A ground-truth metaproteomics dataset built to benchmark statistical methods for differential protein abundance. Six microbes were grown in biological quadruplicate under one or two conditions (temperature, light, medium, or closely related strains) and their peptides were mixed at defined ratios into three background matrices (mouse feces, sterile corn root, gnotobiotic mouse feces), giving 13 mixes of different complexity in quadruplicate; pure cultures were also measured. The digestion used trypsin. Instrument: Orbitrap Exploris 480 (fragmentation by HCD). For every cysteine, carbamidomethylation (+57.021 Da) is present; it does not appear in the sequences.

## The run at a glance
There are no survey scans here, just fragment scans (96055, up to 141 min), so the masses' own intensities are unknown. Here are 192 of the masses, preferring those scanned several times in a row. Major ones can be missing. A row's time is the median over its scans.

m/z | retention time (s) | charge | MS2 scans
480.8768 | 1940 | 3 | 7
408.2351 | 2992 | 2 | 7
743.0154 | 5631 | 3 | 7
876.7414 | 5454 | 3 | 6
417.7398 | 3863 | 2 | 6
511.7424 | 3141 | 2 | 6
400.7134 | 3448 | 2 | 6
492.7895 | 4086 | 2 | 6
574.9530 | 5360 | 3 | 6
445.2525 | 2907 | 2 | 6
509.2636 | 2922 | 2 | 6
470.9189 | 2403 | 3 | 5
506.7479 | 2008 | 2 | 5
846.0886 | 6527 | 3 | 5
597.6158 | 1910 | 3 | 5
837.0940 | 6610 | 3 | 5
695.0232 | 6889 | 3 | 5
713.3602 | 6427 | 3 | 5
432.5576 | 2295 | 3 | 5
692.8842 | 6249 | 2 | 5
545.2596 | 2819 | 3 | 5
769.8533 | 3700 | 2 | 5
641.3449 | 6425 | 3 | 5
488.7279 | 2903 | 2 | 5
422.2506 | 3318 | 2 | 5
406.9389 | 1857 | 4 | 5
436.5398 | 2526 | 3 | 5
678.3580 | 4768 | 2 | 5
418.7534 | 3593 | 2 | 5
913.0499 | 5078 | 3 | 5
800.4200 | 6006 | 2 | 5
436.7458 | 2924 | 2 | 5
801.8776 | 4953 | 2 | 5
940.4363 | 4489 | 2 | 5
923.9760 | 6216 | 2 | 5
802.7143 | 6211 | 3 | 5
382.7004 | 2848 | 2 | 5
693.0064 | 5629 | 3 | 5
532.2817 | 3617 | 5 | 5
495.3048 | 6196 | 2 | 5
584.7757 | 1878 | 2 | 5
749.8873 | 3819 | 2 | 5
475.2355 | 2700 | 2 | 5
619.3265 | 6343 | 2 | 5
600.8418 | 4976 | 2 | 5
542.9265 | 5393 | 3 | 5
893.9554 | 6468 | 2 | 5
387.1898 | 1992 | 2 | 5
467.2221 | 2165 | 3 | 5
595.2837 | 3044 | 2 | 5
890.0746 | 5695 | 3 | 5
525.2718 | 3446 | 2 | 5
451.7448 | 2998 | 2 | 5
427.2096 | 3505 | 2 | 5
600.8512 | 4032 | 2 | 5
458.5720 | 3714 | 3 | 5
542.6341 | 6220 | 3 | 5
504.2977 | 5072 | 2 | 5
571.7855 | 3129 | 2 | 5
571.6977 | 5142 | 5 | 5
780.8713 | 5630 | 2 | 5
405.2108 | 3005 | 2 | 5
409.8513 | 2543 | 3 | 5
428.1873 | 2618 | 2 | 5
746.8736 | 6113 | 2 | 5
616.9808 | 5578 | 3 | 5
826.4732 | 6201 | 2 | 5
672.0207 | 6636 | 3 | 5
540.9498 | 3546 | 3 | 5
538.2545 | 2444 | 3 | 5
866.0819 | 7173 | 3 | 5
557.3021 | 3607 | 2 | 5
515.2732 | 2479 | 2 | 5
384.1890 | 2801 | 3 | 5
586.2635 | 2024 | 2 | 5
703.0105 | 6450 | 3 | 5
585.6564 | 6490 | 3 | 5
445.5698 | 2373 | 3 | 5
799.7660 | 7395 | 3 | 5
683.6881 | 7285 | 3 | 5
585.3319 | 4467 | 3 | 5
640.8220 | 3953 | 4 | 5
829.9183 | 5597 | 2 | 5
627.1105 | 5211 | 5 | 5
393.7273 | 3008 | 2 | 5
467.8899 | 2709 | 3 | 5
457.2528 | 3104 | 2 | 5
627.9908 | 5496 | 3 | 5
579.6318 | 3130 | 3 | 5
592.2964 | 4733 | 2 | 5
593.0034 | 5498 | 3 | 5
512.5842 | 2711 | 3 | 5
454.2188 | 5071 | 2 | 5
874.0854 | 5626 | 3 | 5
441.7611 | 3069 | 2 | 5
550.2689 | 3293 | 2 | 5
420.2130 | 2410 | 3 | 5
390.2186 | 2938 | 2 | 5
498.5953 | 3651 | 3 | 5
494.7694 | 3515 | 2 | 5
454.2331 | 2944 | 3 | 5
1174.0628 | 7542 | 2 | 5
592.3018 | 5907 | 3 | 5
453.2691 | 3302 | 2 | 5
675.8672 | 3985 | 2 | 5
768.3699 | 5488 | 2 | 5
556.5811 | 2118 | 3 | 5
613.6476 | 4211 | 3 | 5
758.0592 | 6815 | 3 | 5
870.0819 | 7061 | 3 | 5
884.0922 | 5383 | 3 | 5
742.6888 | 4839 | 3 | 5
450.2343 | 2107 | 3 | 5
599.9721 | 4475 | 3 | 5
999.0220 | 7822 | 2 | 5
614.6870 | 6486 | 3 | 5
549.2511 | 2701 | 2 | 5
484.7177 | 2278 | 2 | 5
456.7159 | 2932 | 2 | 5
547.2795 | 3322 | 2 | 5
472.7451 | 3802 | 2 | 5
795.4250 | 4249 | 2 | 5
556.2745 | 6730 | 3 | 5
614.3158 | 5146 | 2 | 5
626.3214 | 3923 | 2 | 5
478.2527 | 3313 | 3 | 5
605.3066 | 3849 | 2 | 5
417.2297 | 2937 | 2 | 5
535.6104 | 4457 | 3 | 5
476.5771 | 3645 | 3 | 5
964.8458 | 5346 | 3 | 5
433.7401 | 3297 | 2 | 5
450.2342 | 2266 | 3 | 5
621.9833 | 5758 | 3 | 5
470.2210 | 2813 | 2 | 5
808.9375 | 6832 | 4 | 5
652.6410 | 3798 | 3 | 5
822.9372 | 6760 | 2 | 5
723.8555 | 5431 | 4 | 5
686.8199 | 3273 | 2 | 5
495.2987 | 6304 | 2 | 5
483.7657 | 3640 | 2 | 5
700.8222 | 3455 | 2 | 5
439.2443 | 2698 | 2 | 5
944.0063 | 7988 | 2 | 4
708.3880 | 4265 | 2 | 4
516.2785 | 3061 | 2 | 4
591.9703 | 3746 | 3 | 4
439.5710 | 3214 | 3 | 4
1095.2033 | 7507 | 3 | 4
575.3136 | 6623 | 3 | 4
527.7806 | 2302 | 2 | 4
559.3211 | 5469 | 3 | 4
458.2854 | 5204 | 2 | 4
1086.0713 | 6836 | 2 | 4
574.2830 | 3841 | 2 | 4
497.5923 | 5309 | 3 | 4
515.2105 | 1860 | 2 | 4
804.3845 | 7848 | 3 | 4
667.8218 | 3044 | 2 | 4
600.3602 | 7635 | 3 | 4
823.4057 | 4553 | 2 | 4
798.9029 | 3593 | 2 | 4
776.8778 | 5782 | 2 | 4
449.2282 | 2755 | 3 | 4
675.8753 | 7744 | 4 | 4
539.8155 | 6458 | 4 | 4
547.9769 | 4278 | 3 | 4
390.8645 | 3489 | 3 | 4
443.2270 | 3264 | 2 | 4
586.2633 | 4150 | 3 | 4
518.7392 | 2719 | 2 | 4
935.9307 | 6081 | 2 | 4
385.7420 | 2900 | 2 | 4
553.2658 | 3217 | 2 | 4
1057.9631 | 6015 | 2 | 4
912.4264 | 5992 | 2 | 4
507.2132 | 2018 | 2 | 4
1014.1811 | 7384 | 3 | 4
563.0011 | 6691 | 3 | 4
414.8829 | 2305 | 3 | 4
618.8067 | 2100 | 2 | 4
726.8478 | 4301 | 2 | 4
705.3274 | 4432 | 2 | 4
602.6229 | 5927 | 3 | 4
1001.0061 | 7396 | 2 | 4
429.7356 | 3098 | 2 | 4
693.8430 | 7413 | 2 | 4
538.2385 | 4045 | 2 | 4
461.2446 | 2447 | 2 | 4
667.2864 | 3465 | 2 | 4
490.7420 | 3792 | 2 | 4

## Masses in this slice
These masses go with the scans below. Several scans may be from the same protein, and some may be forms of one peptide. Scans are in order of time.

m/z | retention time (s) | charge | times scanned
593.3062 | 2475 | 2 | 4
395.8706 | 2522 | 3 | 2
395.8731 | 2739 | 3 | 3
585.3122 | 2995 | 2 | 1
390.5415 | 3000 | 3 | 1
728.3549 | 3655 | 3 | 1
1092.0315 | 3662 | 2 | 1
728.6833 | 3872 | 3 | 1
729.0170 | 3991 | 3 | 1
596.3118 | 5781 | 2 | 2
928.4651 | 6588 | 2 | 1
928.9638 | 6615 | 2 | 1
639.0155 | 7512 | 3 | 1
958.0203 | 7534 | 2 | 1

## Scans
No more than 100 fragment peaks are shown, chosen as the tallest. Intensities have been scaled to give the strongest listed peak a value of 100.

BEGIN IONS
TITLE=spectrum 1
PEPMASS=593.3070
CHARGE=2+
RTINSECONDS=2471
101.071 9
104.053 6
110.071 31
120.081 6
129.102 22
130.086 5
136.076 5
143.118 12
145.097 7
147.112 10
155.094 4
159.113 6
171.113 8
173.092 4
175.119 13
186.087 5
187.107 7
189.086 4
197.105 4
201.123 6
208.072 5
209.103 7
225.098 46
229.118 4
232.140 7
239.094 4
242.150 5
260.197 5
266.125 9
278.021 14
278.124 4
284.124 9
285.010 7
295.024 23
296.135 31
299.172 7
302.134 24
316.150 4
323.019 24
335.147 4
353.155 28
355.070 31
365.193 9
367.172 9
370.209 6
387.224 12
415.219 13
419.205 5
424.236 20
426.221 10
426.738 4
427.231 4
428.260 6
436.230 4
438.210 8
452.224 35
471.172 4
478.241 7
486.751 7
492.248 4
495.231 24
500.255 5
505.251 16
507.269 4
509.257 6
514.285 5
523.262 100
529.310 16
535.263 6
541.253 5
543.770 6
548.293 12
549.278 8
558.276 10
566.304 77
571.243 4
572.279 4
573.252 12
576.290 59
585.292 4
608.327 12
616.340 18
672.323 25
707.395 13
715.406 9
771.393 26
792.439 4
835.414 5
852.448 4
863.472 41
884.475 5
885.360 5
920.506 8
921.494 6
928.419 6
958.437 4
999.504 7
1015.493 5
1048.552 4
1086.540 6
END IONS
Peptide call: VSDIVVM[+15.9949]GHGR (confidence 99%)
From: Carbonic anhydrase (cynT, Q1MA39, Rhizobium johnstonii)
Assignments:
- 175.119: y(1)
- 232.140: y(2)
- 426.221: y(4)
- 573.252: y(5)
- 672.323: y(6)
- 771.393: y(7)
- 884.475: y(8)
- 999.504: y(9)
- 500.255: y(9)(2+)
- 1086.540: y(10)
- 543.770: y(10)(2+)
- 187.107: b(2)
- 302.134: b(3)
- 415.219: b(4)
- 514.285: b(5)
- 509.257: y(5)-CH4SO
- 608.327: y(6)-CH4SO
- 707.395: y(7)-CH4SO
- 535.263: y(10)-NH3(2+)
- 284.124: b(3)-H2O
- 159.113: a(2)
- 387.224: a(4)
- 104.053: imm(M)
- 110.071: imm(H)

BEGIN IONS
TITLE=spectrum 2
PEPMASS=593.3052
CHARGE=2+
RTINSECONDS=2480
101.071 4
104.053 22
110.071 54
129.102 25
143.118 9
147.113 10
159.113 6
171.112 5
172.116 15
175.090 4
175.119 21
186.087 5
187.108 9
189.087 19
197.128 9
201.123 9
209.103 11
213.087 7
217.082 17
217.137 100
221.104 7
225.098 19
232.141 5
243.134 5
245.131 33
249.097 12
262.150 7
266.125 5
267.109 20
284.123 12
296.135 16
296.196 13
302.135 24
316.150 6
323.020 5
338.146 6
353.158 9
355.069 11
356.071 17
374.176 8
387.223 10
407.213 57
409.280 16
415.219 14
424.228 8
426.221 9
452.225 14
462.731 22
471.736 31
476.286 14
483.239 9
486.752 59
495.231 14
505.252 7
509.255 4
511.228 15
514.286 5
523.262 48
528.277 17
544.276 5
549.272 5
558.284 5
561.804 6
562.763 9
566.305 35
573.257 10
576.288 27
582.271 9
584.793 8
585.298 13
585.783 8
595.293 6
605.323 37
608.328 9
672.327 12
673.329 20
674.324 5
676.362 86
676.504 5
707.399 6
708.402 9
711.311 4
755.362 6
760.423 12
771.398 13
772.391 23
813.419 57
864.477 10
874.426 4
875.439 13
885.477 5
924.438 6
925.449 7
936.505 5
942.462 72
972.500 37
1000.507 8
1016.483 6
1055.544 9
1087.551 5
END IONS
Same precursor as scan 1 and at about the same time. Shared peaks include scan 1's b(4), b(5), y(1), y(2), y(4), y(5), y(6) and y(7).
Peptide call: VSDIVVM[+15.9949]GHGR (confidence 90%)
From: Carbonic anhydrase (cynT, Q1MA39, Rhizobium johnstonii)
Assignments:
- 175.119: y(1)
- 232.141: y(2)
- 426.221: y(4)
- 573.257: y(5)
- 672.327: y(6)
- 771.398: y(7)
- 187.108: b(2)
- 302.135: b(3)
- 415.219: b(4)
- 514.286: b(5)
- 509.255: y(5)-CH4SO
- 608.328: y(6)-CH4SO
- 707.399: y(7)-CH4SO
- 284.123: b(3)-H2O
- 159.113: a(2)
- 387.223: a(4)
- 584.793: prec-NH3(2+)
- 104.053: imm(M)
- 110.071: imm(H)
Likely also present: MIEHAETLSR (2+, m/z 593.80): b(2) 245.131, y(2) 262.150, b(3) 374.176, y(4) 476.286, b(5) 582.271, y(5) 605.323, y(6) 676.362, b(6) 711.311, y(7) 813.419, b(8) 925.449, y(8) 942.462, y(9) 1055.544

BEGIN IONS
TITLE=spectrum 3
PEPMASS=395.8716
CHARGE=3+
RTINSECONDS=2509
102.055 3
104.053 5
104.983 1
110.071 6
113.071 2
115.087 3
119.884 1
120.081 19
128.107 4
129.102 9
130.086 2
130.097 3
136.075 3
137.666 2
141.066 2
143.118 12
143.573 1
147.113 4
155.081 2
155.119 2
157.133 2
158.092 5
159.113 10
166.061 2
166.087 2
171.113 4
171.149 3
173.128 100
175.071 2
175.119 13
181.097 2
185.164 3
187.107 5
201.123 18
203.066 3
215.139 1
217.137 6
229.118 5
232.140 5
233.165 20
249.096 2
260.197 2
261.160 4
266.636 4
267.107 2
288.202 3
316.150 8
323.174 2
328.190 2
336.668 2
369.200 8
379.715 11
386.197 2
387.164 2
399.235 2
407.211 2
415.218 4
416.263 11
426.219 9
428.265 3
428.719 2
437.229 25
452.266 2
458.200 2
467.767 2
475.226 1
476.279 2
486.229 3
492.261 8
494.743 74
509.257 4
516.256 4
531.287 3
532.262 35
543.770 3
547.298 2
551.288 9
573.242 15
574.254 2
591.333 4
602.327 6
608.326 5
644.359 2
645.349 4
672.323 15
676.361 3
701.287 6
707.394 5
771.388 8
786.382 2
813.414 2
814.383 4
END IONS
The same neutral mass as scan 2, in a different charge state and at about the same time. Shared peaks include scan 2's b(2), b(4), y(1), y(2), y(4), y(6) and y(7).
Peptide call: VSDIVVM[+15.9949]GHGR (confidence 99%)
From: Carbonic anhydrase (cynT, Q1MA39, Rhizobium johnstonii)
Assignments:
- 175.119: y(1)
- 232.140: y(2)
- 369.200: y(3)
- 426.219: y(4)
- 672.323: y(6)
- 336.668: y(6)(2+)
- 771.388: y(7)
- 386.197: y(7)(2+)
- 543.770: y(10)(2+)
- 187.107: b(2)
- 415.218: b(4)
- 158.092: y(1)-NH3
- 509.257: y(5)-CH4SO
- 608.326: y(6)-CH4SO
- 707.394: y(7)-CH4SO
- 159.113: a(2)
- 104.053: imm(M)
- 110.071: imm(H)
Likely also present: SLDDRADQIR (3+, m/z 396.87): b(2) 201.123, y(2) 288.202, b(3) 316.150, y(3) 416.263, y(4) 531.287, y(5) 602.327

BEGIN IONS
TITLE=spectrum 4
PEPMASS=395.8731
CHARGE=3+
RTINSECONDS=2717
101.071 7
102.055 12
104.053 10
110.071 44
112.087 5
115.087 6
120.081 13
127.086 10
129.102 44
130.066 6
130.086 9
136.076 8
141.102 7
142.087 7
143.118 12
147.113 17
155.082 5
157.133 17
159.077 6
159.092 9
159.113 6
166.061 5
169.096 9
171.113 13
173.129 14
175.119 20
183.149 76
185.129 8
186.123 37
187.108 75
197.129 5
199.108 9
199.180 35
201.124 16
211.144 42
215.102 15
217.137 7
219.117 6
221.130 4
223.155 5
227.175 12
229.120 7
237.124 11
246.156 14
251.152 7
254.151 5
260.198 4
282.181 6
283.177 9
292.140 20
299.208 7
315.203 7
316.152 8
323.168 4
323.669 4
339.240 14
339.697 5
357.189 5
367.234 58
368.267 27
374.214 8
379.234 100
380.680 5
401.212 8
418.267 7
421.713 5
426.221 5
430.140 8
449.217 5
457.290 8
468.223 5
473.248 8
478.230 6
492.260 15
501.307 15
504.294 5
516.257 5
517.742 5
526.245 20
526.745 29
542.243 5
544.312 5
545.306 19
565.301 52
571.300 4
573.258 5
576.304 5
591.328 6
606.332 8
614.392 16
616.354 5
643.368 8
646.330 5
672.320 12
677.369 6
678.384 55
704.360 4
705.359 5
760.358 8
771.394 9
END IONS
The same neutral mass as scan 2, in a different charge state, but 4 min later. Recurring here: that scan's b(2), y(1), y(4), y(5), y(6) and y(7).
Peptide call: VSDIVVM[+15.9949]GHGR (confidence 90%)
From: Carbonic anhydrase (cynT, Q1MA39, Rhizobium johnstonii)
Assignments:
- 175.119: y(1)
- 426.221: y(4)
- 573.258: y(5)
- 672.320: y(6)
- 771.394: y(7)
- 187.108: b(2)
- 169.096: b(2)-H2O
- 159.113: a(2)
- 104.053: imm(M)
- 110.071: imm(H)
- 112.087: imm(R-NH3)

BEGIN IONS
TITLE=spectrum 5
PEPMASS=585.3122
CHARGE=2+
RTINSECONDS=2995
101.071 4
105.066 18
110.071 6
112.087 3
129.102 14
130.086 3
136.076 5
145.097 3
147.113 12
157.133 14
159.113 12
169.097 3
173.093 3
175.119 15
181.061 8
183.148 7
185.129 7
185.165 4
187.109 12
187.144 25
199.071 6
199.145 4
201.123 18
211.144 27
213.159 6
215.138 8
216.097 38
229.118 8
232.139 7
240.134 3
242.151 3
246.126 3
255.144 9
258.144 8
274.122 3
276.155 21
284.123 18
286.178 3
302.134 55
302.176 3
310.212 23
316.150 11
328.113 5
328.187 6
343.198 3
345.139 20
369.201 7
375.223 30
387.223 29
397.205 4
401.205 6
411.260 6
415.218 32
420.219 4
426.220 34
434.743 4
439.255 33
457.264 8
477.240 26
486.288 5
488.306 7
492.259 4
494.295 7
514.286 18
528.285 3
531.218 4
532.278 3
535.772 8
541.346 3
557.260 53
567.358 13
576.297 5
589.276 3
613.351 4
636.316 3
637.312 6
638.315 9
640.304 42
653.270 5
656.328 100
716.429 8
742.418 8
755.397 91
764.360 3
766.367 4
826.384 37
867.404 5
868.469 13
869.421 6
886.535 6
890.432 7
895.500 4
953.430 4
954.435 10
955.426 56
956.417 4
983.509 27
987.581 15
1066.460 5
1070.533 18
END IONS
Against scan 3, this peptide measures about 15.98 Da lighter. The peaks in common include that scan's b(2), b(4), y(1), y(2), y(3) and y(4). Shifted by that mass, divided by the ion's charge: scan 3's y(6) to 656.328, y(7) to 755.397, y(10)(2+) to 535.772.
Peptide call: VSDIVVMGHGR (confidence 90%)
From: Carbonic anhydrase (cynT, Q1MA39, Rhizobium johnstonii)
Assignments:
- 175.119: y(1)
- 232.139: y(2)
- 369.201: y(3)
- 426.220: y(4)
- 557.260: y(5)
- 656.328: y(6)
- 755.397: y(7)
- 434.743: y(8)(2+)
- 983.509: y(9)
- 492.259: y(9)(2+)
- 1070.533: y(10)
- 535.772: y(10)(2+)
- 187.109: b(2)
- 302.134: b(3)
- 415.218: b(4)
- 514.286: b(5)
- 613.351: b(6)
- 169.097: b(2)-H2O
- 284.123: b(3)-H2O
- 397.205: b(4)-H2O
- 159.113: a(2)
- 387.223: a(4)
- 486.288: a(5)
- 576.297: prec-H2O(2+)
- 185.165: internal-IV-CO
- 199.145: internal-VV
- 201.123: internal-DI-CO
- 213.159: internal-IV
- 229.118: internal-DI
- 316.150: internal-SDI
- 328.187: internal-DIV
- 110.071: imm(H)
- 112.087: imm(R-NH3)
Likely also present: SQEWYGGTSR (2+, m/z 585.76): b(2) 216.097, b(3) 345.139, y(4) 420.219, y(5) 477.240, b(4) 531.218, y(6) 640.304, y(7) 826.384, y(8) 955.426

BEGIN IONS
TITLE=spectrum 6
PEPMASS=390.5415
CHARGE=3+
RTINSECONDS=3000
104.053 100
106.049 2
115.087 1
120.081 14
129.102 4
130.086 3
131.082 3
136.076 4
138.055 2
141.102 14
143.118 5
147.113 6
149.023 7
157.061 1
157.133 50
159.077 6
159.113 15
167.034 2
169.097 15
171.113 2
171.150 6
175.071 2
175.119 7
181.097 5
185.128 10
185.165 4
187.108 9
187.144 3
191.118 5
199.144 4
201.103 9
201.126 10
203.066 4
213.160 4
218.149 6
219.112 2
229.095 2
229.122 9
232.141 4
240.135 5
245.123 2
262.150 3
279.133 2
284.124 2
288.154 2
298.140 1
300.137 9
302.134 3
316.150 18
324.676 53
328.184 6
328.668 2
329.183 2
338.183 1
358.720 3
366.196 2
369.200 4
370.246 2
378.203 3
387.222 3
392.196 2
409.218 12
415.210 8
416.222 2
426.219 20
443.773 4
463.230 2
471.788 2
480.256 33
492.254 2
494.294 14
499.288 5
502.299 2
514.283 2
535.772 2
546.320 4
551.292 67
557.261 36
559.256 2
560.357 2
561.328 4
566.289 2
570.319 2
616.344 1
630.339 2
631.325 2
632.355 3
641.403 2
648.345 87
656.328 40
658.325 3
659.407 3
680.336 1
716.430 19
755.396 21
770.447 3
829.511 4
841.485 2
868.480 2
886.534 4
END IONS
The same neutral mass as scan 5, at another charge and at about the same time. Shared peaks include that scan's y(2), y(3), y(4), y(5), y(6), y(7), y(9)(2+) and y(10)(2+).
Peptide call: VSDIVVMGHGR (confidence 99%)
From: Carbonic anhydrase (cynT, Q1MA39, Rhizobium johnstonii)
Assignments:
- 175.119: y(1)
- 232.141: y(2)
- 369.200: y(3)
- 426.219: y(4)
- 557.261: y(5)
- 279.133: y(5)(2+)
- 656.328: y(6)
- 328.668: y(6)(2+)
- 755.396: y(7)
- 378.203: y(7)(2+)
- 868.480: y(8)
- 492.254: y(9)(2+)
- 535.772: y(10)(2+)
- 187.108: b(2)
- 302.134: b(3)
- 514.283: b(5)
- 169.097: b(2)-H2O
- 284.124: b(3)-H2O
- 159.113: a(2)
- 298.140: internal-SDI-H2O
- 316.150: internal-SDI
- 328.184: internal-DIV
- 104.053: imm(M)
Likely also present: MPAAFSR (2+, m/z 390.20): y(2) 262.150, b(3) 300.137, y(3) 409.218, y(4) 480.256, y(5) 551.292, y(6) 648.345

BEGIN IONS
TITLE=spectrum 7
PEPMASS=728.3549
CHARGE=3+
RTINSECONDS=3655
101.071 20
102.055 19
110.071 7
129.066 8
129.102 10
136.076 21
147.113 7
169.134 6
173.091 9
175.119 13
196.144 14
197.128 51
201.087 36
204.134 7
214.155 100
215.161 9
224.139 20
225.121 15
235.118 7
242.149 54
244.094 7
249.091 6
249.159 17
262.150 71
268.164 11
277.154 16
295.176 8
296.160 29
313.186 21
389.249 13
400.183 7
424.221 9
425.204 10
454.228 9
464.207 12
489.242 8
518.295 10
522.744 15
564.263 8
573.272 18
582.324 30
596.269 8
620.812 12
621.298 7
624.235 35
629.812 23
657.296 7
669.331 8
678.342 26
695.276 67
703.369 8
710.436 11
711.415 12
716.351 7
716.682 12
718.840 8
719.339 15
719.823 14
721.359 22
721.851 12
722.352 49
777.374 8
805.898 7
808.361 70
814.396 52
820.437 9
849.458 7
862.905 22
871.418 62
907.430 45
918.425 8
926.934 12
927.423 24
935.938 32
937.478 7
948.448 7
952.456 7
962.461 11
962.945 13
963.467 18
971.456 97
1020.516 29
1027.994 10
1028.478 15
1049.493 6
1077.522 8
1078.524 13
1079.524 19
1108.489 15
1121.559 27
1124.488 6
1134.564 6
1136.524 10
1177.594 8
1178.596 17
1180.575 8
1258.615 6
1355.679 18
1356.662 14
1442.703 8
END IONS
Peptide call: QLAENGQSPHTLVIACSDSR (confidence 99%)
From: Carbonic anhydrase (cynT, Q1MA39, Rhizobium johnstonii)
Assignments:
- 175.119: y(1)
- 262.150: y(2)
- 464.207: y(4)
- 624.235: y(5)
- 695.276: y(6)
- 808.361: y(7)
- 907.430: y(8)
- 1020.516: y(9)
- 1121.559: y(10)
- 1258.615: y(11)
- 629.812: y(11)(2+)
- 1355.679: y(12)
- 678.342: y(12)(2+)
- 1442.703: y(13)
- 721.851: y(13)(2+)
- 814.396: y(15)(2+)
- 871.418: y(16)(2+)
- 935.938: y(17)(2+)
- 971.456: y(18)(2+)
- 1027.994: y(19)(2+)
- 242.149: b(2)
- 313.186: b(3)
- 620.812: y(11)-H2O(2+)
- 621.298: y(11)-NH3(2+)
- 669.331: y(12)-H2O(2+)
- 777.374: y(14)-NH3(2+)
- 862.905: y(16)-NH3(2+)
- 926.934: y(17)-H2O(2+)
- 927.423: y(17)-NH3(2+)
- 962.945: y(18)-NH3(2+)
- 224.139: b(2)-H2O
- 225.121: b(2)-NH3
- 295.176: b(3)-H2O
- 296.160: b(3)-NH3
- 424.221: b(4)-H2O
- 425.204: b(4)-NH3
- 596.269: b(6)-NH3
- 522.744: b(10)-H2O(2+)
- 573.272: b(11)-H2O(2+)
- 952.456: b(18)-H2O(2+)
- 101.071: a(1)
- 214.155: a(2)
- 722.352: prec-H2O(3+)
- 173.091: internal-AE-CO
- 201.087: internal-AE
- 235.118: internal-PH
- 244.094: internal-EN
- 102.055: imm(E)
- 110.071: imm(H)
- 215.161: a(2) iso1

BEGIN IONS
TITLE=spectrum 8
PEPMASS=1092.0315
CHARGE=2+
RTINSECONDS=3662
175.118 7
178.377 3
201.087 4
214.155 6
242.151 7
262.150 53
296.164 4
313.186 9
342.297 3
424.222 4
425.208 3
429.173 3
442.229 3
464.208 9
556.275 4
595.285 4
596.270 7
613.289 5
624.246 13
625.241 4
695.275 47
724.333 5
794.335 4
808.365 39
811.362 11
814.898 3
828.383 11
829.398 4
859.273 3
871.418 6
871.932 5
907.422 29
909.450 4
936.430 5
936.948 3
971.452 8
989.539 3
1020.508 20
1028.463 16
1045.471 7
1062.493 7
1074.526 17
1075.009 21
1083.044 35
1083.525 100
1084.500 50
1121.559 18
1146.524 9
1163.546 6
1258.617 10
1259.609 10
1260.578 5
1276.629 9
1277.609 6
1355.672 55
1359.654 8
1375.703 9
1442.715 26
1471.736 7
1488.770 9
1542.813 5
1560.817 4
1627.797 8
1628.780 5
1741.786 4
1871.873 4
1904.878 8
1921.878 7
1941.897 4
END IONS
The same neutral mass as scan 7, at another charge and at about the same time. Shared peaks include that scan's y(8), y(9), y(10), y(11), y(12), y(13), y(16)(2+) and y(18)(2+).
Peptide call: QLAENGQSPHTLVIACSDSR (confidence 99%)
From: Carbonic anhydrase (cynT, Q1MA39, Rhizobium johnstonii)
Assignments:
- 175.118: y(1)
- 262.150: y(2)
- 464.208: y(4)
- 624.246: y(5)
- 695.275: y(6)
- 808.365: y(7)
- 907.422: y(8)
- 1020.508: y(9)
- 1121.559: y(10)
- 1258.617: y(11)
- 1355.672: y(12)
- 1442.715: y(13)
- 1627.797: y(15)
- 871.418: y(16)(2+)
- 1941.897: y(18)
- 971.452: y(18)(2+)
- 242.151: b(2)
- 313.186: b(3)
- 442.229: b(4)
- 556.275: b(5)
- 613.289: b(6)
- 828.383: b(8)
- 1062.493: b(10)
- 1163.546: b(11)
- 1276.629: b(12)
- 1375.703: b(13)
- 1488.770: b(14)
- 1921.878: b(18)
- 296.164: b(3)-NH3
- 424.222: b(4)-H2O
- 425.208: b(4)-NH3
- 595.285: b(6)-H2O
- 596.270: b(6)-NH3
- 724.333: b(7)-NH3
- 811.362: b(8)-NH3
- 1045.471: b(10)-NH3
- 1146.524: b(11)-NH3
- 1259.609: b(12)-NH3
- 1471.736: b(14)-NH3
- 1542.813: b(15)-NH3
- 1904.878: b(18)-NH3
- 214.155: a(2)
- 1083.044: prec-H2O(2+)
- 1083.525: prec-NH3(2+)
- 201.087: internal-AE
- 429.173: internal-ENGQ

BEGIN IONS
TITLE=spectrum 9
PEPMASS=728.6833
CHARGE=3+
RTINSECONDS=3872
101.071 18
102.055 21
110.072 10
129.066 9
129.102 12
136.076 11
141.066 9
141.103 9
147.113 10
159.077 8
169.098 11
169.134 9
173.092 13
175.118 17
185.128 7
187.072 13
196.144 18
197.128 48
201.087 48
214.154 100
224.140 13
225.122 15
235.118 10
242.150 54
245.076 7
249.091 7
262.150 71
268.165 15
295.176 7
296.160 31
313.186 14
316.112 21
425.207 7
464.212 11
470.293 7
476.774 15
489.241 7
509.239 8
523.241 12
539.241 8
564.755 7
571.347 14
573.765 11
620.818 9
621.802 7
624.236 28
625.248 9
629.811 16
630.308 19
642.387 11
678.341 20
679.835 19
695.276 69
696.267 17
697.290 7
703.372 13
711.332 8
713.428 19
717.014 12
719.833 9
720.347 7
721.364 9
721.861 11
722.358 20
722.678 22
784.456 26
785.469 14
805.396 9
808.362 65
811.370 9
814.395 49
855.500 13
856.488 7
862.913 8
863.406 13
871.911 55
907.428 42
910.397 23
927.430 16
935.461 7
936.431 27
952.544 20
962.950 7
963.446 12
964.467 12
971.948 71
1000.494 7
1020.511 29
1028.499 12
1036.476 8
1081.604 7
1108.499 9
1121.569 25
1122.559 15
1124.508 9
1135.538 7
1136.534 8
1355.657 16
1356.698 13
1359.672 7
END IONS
Relative to scan 8, the neutral mass is about 0.98 Da heavier. Recurring here: that scan's y(4), y(5), y(6), y(7), y(8), y(9), y(10) and y(12). Shifted by that mass, divided by the ion's charge: that scan's y(16)(2+) to 871.911, y(18)(2+) to 971.948.
Peptide call: QLAEN[+0.9840]GQSPHTLVIACSDSR (confidence 99%)
From: Carbonic anhydrase (cynT, Q1MA39, Rhizobium johnstonii)
Assignments:
- 175.118: y(1)
- 262.150: y(2)
- 464.212: y(4)
- 624.236: y(5)
- 695.276: y(6)
- 808.362: y(7)
- 907.428: y(8)
- 1020.511: y(9)
- 1121.569: y(10)
- 629.811: y(11)(2+)
- 1355.657: y(12)
- 678.341: y(12)(2+)
- 721.861: y(13)(2+)
- 814.395: y(15)(2+)
- 871.911: y(16)(2+)
- 936.431: y(17)(2+)
- 971.948: y(18)(2+)
- 1028.499: y(19)(2+)
- 242.150: b(2)
- 313.186: b(3)
- 805.396: y(15)-H2O(2+)
- 862.913: y(16)-H2O(2+)
- 863.406: y(16)-NH3(2+)
- 927.430: y(17)-H2O(2+)
- 962.950: y(18)-H2O(2+)
- 963.446: y(18)-NH3(2+)
- 224.140: b(2)-H2O
- 225.122: b(2)-NH3
- 295.176: b(3)-H2O
- 296.160: b(3)-NH3
- 425.207: b(4)-NH3
- 539.241: b(5)-H2O
- 523.241: b(10)-H2O(2+)
- 573.765: b(11)-H2O(2+)
- 630.308: b(12)-H2O(2+)
- 679.835: b(13)-H2O(2+)
- 101.071: a(1)
- 214.154: a(2)
- 722.678: prec-H2O(3+)
- 173.092: internal-AE-CO
- 185.128: internal-LA
- 201.087: internal-AE
- 235.118: internal-PH
- 245.076: internal-EN[+0.9840]
- 316.112: internal-AEN[+0.9840]
- 102.055: imm(E)
- 110.072: imm(H)
- 722.358: y(13)(2+) iso1

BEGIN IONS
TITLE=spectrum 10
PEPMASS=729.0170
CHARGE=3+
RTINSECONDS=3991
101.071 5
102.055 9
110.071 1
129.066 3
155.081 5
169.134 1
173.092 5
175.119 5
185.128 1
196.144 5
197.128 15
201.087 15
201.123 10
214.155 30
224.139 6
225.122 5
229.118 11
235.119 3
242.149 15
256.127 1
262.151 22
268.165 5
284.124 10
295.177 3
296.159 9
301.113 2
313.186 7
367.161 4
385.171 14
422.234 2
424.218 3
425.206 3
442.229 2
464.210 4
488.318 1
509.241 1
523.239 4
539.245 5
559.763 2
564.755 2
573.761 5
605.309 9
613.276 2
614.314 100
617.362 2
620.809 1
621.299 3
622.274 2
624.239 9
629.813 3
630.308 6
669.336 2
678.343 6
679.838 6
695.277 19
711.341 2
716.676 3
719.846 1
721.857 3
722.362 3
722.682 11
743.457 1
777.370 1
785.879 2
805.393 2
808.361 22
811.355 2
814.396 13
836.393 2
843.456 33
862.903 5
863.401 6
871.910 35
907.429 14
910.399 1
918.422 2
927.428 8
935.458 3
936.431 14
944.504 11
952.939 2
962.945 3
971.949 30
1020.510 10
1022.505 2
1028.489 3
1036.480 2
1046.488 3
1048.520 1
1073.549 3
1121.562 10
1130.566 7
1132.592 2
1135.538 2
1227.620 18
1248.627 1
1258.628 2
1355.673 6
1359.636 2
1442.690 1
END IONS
Peptide call: QLAEN[+0.9840]GQSPHTLVIACSDSR with an M+1 precursor (confidence 90%)
From: Carbonic anhydrase (cynT, Q1MA39, Rhizobium johnstonii)
Assignments:
- 175.119: y(1)
- 262.151: y(2)
- 464.210: y(4)
- 624.239: y(5)
- 695.277: y(6)
- 808.361: y(7)
- 907.429: y(8)
- 1020.510: y(9)
- 1121.562: y(10)
- 1258.628: y(11)
- 629.813: y(11)(2+)
- 1355.673: y(12)
- 678.343: y(12)(2+)
- 721.857: y(13)(2+)
- 785.879: y(14)(2+)
- 814.396: y(15)(2+)
- 871.910: y(16)(2+)
- 936.431: y(17)(2+)
- 971.949: y(18)(2+)
- 1028.489: y(19)(2+)
- 242.149: b(2)
- 313.186: b(3)
- 442.229: b(4)
- 620.809: y(11)-H2O(2+)
- 621.299: y(11)-NH3(2+)
- 669.336: y(12)-H2O(2+)
- 777.370: y(14)-NH3(2+)
- 805.393: y(15)-H2O(2+)
- 862.903: y(16)-H2O(2+)
- 863.401: y(16)-NH3(2+)
- 927.428: y(17)-H2O(2+)
- 962.945: y(18)-H2O(2+)
- 224.139: b(2)-H2O
- 225.122: b(2)-NH3
- 295.177: b(3)-H2O
- 296.159: b(3)-NH3
- 424.218: b(4)-H2O
- 425.206: b(4)-NH3
- 539.245: b(5)-H2O
- 811.355: b(8)-H2O
- 523.239: b(10)-H2O(2+)
- 573.761: b(11)-H2O(2+)
- 630.308: b(12)-H2O(2+)
- 679.838: b(13)-H2O(2+)
- 952.939: b(18)-H2O(2+)
- 101.071: a(1)
- 214.155: a(2)
- 722.682: prec-H2O(3+)
- 173.092: internal-AE-CO
- 185.128: internal-LA
- 201.087: internal-AE
- 235.119: internal-PH
- 301.113: internal-N[+0.9840]GQ
- 102.055: imm(E)
- 110.071: imm(H)
- 722.362: y(13)(2+) iso1

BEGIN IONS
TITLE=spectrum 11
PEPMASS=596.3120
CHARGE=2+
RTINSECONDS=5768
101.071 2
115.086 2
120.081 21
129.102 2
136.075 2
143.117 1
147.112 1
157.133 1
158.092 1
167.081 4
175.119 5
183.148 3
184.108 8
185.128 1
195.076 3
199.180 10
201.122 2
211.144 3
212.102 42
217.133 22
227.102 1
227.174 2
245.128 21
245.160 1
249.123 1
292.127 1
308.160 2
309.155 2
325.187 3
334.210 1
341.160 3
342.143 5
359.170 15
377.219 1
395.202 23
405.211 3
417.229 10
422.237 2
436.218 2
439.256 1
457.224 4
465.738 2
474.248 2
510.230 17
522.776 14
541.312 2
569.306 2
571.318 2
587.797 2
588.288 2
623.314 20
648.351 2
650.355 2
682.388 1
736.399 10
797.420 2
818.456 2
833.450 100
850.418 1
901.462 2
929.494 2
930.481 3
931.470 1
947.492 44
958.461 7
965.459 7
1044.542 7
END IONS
Peptide call: FPNPLLDGYR (confidence 99%)
From: Carbonic anhydrase (cynT, Q1MA39, Rhizobium johnstonii)
Assignments:
- 175.119: y(1)
- 395.202: y(3)
- 510.230: y(4)
- 623.314: y(5)
- 736.399: y(6)
- 833.450: y(7)
- 417.229: y(7)(2+)
- 947.492: y(8)
- 474.248: y(8)(2+)
- 1044.542: y(9)
- 522.776: y(9)(2+)
- 245.128: b(2)
- 359.170: b(3)
- 569.306: b(5)
- 682.388: b(6)
- 797.420: b(7)
- 158.092: y(1)-NH3
- 465.738: y(8)-NH3(2+)
- 341.160: b(3)-H2O
- 342.143: b(3)-NH3
- 217.133: a(2)
- 541.312: a(5)
- 587.797: prec-NH3(2+)
- 183.148: internal-PL-CO
- 184.108: internal-PN-CO
- 199.180: internal-LL-CO
- 211.144: internal-PL
- 212.102: internal-PN
- 227.174: internal-LL
- 309.155: internal-PNP
- 325.187: internal-NPL
- 422.237: internal-PNPL
- 439.256: internal-PLLD
- 120.081: imm(F)
- 136.075: imm(Y)

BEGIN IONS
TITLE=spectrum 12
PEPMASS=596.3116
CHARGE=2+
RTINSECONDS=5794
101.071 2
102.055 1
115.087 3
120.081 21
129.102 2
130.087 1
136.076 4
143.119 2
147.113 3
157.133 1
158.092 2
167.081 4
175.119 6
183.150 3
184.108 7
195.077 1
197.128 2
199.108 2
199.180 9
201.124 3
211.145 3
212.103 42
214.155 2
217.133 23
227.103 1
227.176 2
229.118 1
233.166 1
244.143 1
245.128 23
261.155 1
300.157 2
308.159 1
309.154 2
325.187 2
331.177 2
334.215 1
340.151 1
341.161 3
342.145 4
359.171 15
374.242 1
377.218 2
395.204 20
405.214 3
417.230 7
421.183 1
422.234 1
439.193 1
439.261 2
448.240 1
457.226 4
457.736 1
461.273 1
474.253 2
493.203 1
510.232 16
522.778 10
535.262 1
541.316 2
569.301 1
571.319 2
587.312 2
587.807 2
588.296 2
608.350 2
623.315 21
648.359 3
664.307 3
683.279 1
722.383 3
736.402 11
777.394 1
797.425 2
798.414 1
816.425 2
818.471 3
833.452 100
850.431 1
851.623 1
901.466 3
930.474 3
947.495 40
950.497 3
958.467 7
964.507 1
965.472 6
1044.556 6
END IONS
The same precursor as scan 11 and at about the same time. The peaks in common include that scan's y(5), y(6), y(7), y(7)(2+), y(8), y(8)(2+), y(9) and y(9)(2+).
Peptide call: FPNPLLDGYR (confidence 99%)
From: Carbonic anhydrase (cynT, Q1MA39, Rhizobium johnstonii)
Assignments:
- 175.119: y(1)
- 395.204: y(3)
- 510.232: y(4)
- 623.315: y(5)
- 736.402: y(6)
- 833.452: y(7)
- 417.230: y(7)(2+)
- 947.495: y(8)
- 474.253: y(8)(2+)
- 1044.556: y(9)
- 522.778: y(9)(2+)
- 245.128: b(2)
- 359.171: b(3)
- 797.425: b(7)
- 158.092: y(1)-NH3
- 493.203: y(4)-NH3
- 816.425: y(7)-NH3
- 930.474: y(8)-NH3
- 341.161: b(3)-H2O
- 342.145: b(3)-NH3
- 439.193: b(4)-NH3
- 217.133: a(2)
- 331.177: a(3)
- 587.312: prec-H2O(2+)
- 183.150: internal-PL-CO
- 184.108: internal-PN-CO
- 199.180: internal-LL-CO
- 201.124: internal-LD-CO
- 211.145: internal-PL
- 212.103: internal-PN
- 227.176: internal-LL
- 229.118: internal-LD
- 309.154: internal-PNP
- 325.187: internal-NPL
- 120.081: imm(F)
- 136.076: imm(Y)

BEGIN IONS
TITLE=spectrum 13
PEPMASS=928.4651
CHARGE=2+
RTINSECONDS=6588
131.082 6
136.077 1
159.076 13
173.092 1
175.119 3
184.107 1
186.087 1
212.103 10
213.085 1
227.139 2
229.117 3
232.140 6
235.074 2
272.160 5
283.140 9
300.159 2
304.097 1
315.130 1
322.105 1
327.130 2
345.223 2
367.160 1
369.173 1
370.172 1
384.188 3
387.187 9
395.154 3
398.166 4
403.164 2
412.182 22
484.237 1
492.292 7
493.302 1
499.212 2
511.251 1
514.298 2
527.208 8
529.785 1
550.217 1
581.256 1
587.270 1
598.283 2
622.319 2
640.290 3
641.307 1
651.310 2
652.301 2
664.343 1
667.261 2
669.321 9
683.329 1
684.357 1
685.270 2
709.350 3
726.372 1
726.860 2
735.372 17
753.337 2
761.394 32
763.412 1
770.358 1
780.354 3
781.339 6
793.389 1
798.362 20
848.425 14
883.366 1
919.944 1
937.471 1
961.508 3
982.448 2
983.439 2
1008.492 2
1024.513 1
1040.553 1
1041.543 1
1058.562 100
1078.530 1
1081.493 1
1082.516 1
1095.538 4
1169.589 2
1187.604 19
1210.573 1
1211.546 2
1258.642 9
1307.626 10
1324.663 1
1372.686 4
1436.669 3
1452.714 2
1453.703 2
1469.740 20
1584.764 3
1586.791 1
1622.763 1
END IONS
Peptide call: SALDPNAEPLSPGDFIGR (confidence 99%)
From: Carbonic anhydrase (cynT, Q1MA39, Rhizobium johnstonii)
Assignments:
- 175.119: y(1)
- 232.140: y(2)
- 345.223: y(3)
- 492.292: y(4)
- 664.343: y(6)
- 761.394: y(7)
- 848.425: y(8)
- 961.508: y(9)
- 1058.562: y(10)
- 529.785: y(10)(2+)
- 1187.604: y(11)
- 1258.642: y(12)
- 1372.686: y(13)
- 1469.740: y(14)
- 735.372: y(14)(2+)
- 1584.764: y(15)
- 159.076: b(2)
- 272.160: b(3)
- 387.187: b(4)
- 484.237: b(5)
- 598.283: b(6)
- 669.321: b(7)
- 798.362: b(8)
- 1008.492: b(10)
- 1095.538: b(11)
- 1040.553: y(10)-H2O
- 1041.543: y(10)-NH3
- 1169.589: y(11)-H2O
- 1452.714: y(14)-NH3
- 726.372: y(14)-H2O(2+)
- 726.860: y(14)-NH3(2+)
- 369.173: b(4)-H2O
- 581.256: b(6)-NH3
- 651.310: b(7)-H2O
- 780.354: b(8)-H2O
- 781.339: b(8)-NH3
- 131.082: a(2)
- 919.944: prec-NH3(2+)
- 184.107: internal-PN-CO
- 186.087: internal-NA
- 212.103: internal-PN
- 213.085: internal-DP
- 229.117: internal-LD
- 283.140: internal-PNA
- 315.130: internal-NAE
- 327.130: internal-DPN
- 398.166: internal-DPNA
- 412.182: internal-PNAE
- 622.319: internal-PNAEPL
Likely also present: SM[+15.9949]SVEPDASFFEPLER (2+, m/z 928.92): b(2) 235.074, b(3) 322.105, y(4) 514.298, b(5) 550.217, y(7) 937.471, y(8) 1024.513, y(10) 1210.573, y(11) 1307.626, y(12) 1436.669, y(14) 1622.763

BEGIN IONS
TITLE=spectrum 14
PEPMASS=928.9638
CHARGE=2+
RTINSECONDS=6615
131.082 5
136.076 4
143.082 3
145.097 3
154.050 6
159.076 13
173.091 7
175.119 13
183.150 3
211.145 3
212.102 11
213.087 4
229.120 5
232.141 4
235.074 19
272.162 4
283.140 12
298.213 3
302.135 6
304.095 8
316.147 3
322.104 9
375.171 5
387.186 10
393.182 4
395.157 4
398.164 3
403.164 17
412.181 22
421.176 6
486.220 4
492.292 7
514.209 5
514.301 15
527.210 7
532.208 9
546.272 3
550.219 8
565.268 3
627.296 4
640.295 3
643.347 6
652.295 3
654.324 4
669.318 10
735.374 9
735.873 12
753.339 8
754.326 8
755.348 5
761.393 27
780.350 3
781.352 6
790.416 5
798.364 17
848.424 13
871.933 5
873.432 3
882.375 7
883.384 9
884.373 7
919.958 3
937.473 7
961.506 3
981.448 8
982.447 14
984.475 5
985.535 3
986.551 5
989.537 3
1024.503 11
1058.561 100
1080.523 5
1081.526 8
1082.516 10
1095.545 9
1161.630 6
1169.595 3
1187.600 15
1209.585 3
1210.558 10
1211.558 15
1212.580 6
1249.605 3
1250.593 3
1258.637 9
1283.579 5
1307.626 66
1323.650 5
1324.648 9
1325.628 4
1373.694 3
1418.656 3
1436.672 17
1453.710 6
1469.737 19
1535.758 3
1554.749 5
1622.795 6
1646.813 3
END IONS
Peptide call: SALDPNAEPLSPGDFIGR with an M+1 precursor (confidence 99%)
From: Carbonic anhydrase (cynT, Q1MA39, Rhizobium johnstonii)
Assignments:
- 175.119: y(1)
- 232.141: y(2)
- 492.292: y(4)
- 761.393: y(7)
- 848.424: y(8)
- 961.506: y(9)
- 1058.561: y(10)
- 1187.600: y(11)
- 1258.637: y(12)
- 1469.737: y(14)
- 735.374: y(14)(2+)
- 159.076: b(2)
- 272.162: b(3)
- 387.186: b(4)
- 669.318: b(7)
- 798.364: b(8)
- 1249.605: b(13)
- 1169.595: y(11)-H2O
- 652.295: b(7)-NH3
- 780.350: b(8)-H2O
- 131.082: a(2)
- 919.958: prec-NH3(2+)
- 283.140: internal-PNA
- 398.164: internal-DPNA
- 412.181: internal-PNAE
- 735.873: y(14)(2+) iso1
- 781.352: b(8)-H2O iso1

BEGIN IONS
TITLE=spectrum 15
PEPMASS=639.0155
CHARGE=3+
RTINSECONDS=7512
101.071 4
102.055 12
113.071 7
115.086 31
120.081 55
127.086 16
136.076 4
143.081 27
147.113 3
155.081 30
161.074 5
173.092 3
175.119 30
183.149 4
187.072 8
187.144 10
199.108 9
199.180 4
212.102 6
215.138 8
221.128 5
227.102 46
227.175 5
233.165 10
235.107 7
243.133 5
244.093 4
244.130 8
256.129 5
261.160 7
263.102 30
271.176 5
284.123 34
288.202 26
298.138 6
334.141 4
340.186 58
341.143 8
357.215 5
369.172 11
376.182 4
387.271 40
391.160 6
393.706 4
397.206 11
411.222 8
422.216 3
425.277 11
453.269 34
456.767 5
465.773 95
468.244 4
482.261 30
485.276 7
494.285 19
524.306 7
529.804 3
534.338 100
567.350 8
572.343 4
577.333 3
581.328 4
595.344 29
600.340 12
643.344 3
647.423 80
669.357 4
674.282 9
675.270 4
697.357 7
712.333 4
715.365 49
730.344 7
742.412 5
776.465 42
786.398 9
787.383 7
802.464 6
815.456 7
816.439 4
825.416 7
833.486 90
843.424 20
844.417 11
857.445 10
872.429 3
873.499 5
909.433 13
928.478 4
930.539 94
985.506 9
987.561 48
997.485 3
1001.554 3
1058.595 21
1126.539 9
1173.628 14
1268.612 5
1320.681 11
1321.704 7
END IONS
Peptide call: AAPELIFDAGPGELFVIR (confidence 99%)
From: Carbonic anhydrase (cynT, Q1MA39, Rhizobium johnstonii)
Assignments:
- 175.119: y(1)
- 288.202: y(2)
- 387.271: y(3)
- 534.338: y(4)
- 647.423: y(5)
- 776.465: y(6)
- 833.486: y(7)
- 930.539: y(8)
- 465.773: y(8)(2+)
- 987.561: y(9)
- 494.285: y(9)(2+)
- 1058.595: y(10)
- 529.804: y(10)(2+)
- 1173.628: y(11)
- 1320.681: y(12)
- 143.081: b(2)
- 369.172: b(4)
- 482.261: b(5)
- 595.344: b(6)
- 742.412: b(7)
- 857.445: b(8)
- 928.478: b(9)
- 985.506: b(10)
- 1268.612: b(13)
- 271.176: y(2)-NH3
- 456.767: y(8)-H2O(2+)
- 485.276: y(9)-H2O(2+)
- 577.333: b(6)-H2O
- 115.086: a(2)
- 567.350: a(6)
- 127.086: internal-GP-CO
- 155.081: internal-GP
- 187.072: internal-DA
- 199.108: internal-PE-CO
- 199.180: internal-LI-CO
- 212.102: internal-GPG
- 215.138: internal-EL-CO
- 227.102: internal-PE
- 227.175: internal-LI
- 233.165: internal-IF-CO
- 235.107: internal-FD-CO
- 243.133: internal-EL
- 244.093: internal-DAG
- 261.160: internal-IF
- 263.102: internal-FD
- 284.123: internal-PGE
- 298.138: internal-APE
- 334.141: internal-FDA
- 340.186: internal-PEL
- 341.143: internal-DAGP
- 391.160: internal-FDAG
- 397.206: internal-PGEL
- 411.222: internal-APEL
- 453.269: internal-PELI
- 600.340: internal-PELIF
- 643.344: internal-PGELFV
- 715.365: internal-PELIFD
- 102.055: imm(E)
- 120.081: imm(F)

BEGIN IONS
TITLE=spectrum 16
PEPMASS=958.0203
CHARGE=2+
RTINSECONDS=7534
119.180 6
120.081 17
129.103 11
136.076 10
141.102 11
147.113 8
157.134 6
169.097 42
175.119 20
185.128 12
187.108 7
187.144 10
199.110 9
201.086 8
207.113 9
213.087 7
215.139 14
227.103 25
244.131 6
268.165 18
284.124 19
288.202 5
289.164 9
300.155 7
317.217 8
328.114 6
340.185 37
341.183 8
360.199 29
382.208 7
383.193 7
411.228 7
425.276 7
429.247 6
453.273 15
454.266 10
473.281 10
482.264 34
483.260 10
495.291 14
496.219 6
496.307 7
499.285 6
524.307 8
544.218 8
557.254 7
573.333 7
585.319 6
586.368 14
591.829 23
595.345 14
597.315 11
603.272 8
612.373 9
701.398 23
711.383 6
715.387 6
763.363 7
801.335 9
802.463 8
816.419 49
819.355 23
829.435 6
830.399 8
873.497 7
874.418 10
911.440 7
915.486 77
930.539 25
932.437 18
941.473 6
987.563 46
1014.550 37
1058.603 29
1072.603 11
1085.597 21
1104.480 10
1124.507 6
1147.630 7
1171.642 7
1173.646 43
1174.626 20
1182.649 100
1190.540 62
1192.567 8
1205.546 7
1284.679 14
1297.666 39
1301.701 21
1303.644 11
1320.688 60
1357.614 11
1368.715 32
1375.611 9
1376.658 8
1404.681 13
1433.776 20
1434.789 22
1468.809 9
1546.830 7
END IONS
The same neutral mass as scan 15, in a different charge state and at about the same time. Shared peaks include that scan's b(5), b(6), y(1), y(2), y(8), y(9), y(10) and y(12).
Peptide call: AAPELIFDAGPGELFVIR (confidence 90%)
From: Carbonic anhydrase (cynT, Q1MA39, Rhizobium johnstonii)
Assignments:
- 175.119: y(1)
- 288.202: y(2)
- 930.539: y(8)
- 987.563: y(9)
- 1058.603: y(10)
- 1320.688: y(12)
- 1433.776: y(13)
- 482.264: b(5)
- 595.345: b(6)
- 454.266: a(5)
- 284.124: internal-PGE
- 300.155: internal-GEL
- 340.185: internal-PEL
- 453.273: internal-PELI
- 120.081: imm(F)
- 1434.789: y(13) iso1
Likely also present: TLEATVQTAQAGSVEIGLK (2+, m/z 958.52): y(1) 147.113, b(2) 215.139, y(3) 317.217, y(8) 802.463, y(11) 1072.603, y(12) 1173.646, y(13) 1301.701

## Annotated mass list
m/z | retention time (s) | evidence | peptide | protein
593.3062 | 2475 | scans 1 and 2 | VSDIVVM[+15.9949]GHGR | cynT
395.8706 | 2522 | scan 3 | VSDIVVM[+15.9949]GHGR | cynT
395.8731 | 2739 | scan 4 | VSDIVVM[+15.9949]GHGR | cynT
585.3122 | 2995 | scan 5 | VSDIVVMGHGR | cynT
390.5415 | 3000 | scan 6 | VSDIVVMGHGR | cynT
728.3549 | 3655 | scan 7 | QLAENGQSPHTLVIACSDSR | cynT
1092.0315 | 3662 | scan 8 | QLAENGQSPHTLVIACSDSR | cynT
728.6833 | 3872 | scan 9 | QLAEN[+0.9840]GQSPHTLVIACSDSR | cynT
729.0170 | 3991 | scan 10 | QLAEN[+0.9840]GQSPHTLVIACSDSR with an M+1 precursor | cynT
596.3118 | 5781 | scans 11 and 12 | FPNPLLDGYR | cynT
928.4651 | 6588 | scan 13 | SALDPNAEPLSPGDFIGR | cynT
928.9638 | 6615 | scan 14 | SALDPNAEPLSPGDFIGR with an M+1 precursor | cynT
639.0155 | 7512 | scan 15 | AAPELIFDAGPGELFVIR | cynT
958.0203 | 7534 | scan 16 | AAPELIFDAGPGELFVIR | cynT

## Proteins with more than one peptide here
- Scans 1, 2, 3, 4, 5, 6, 7, 8, 9, 10, 11, 12, 13, 14, 15 and 16: 5 peptides of Carbonic anhydrase (cynT, Q1MA39, Rhizobium johnstonii). These scans cover residues 4-13, 29-66, 97-107 and 113-130 of its 213 residues.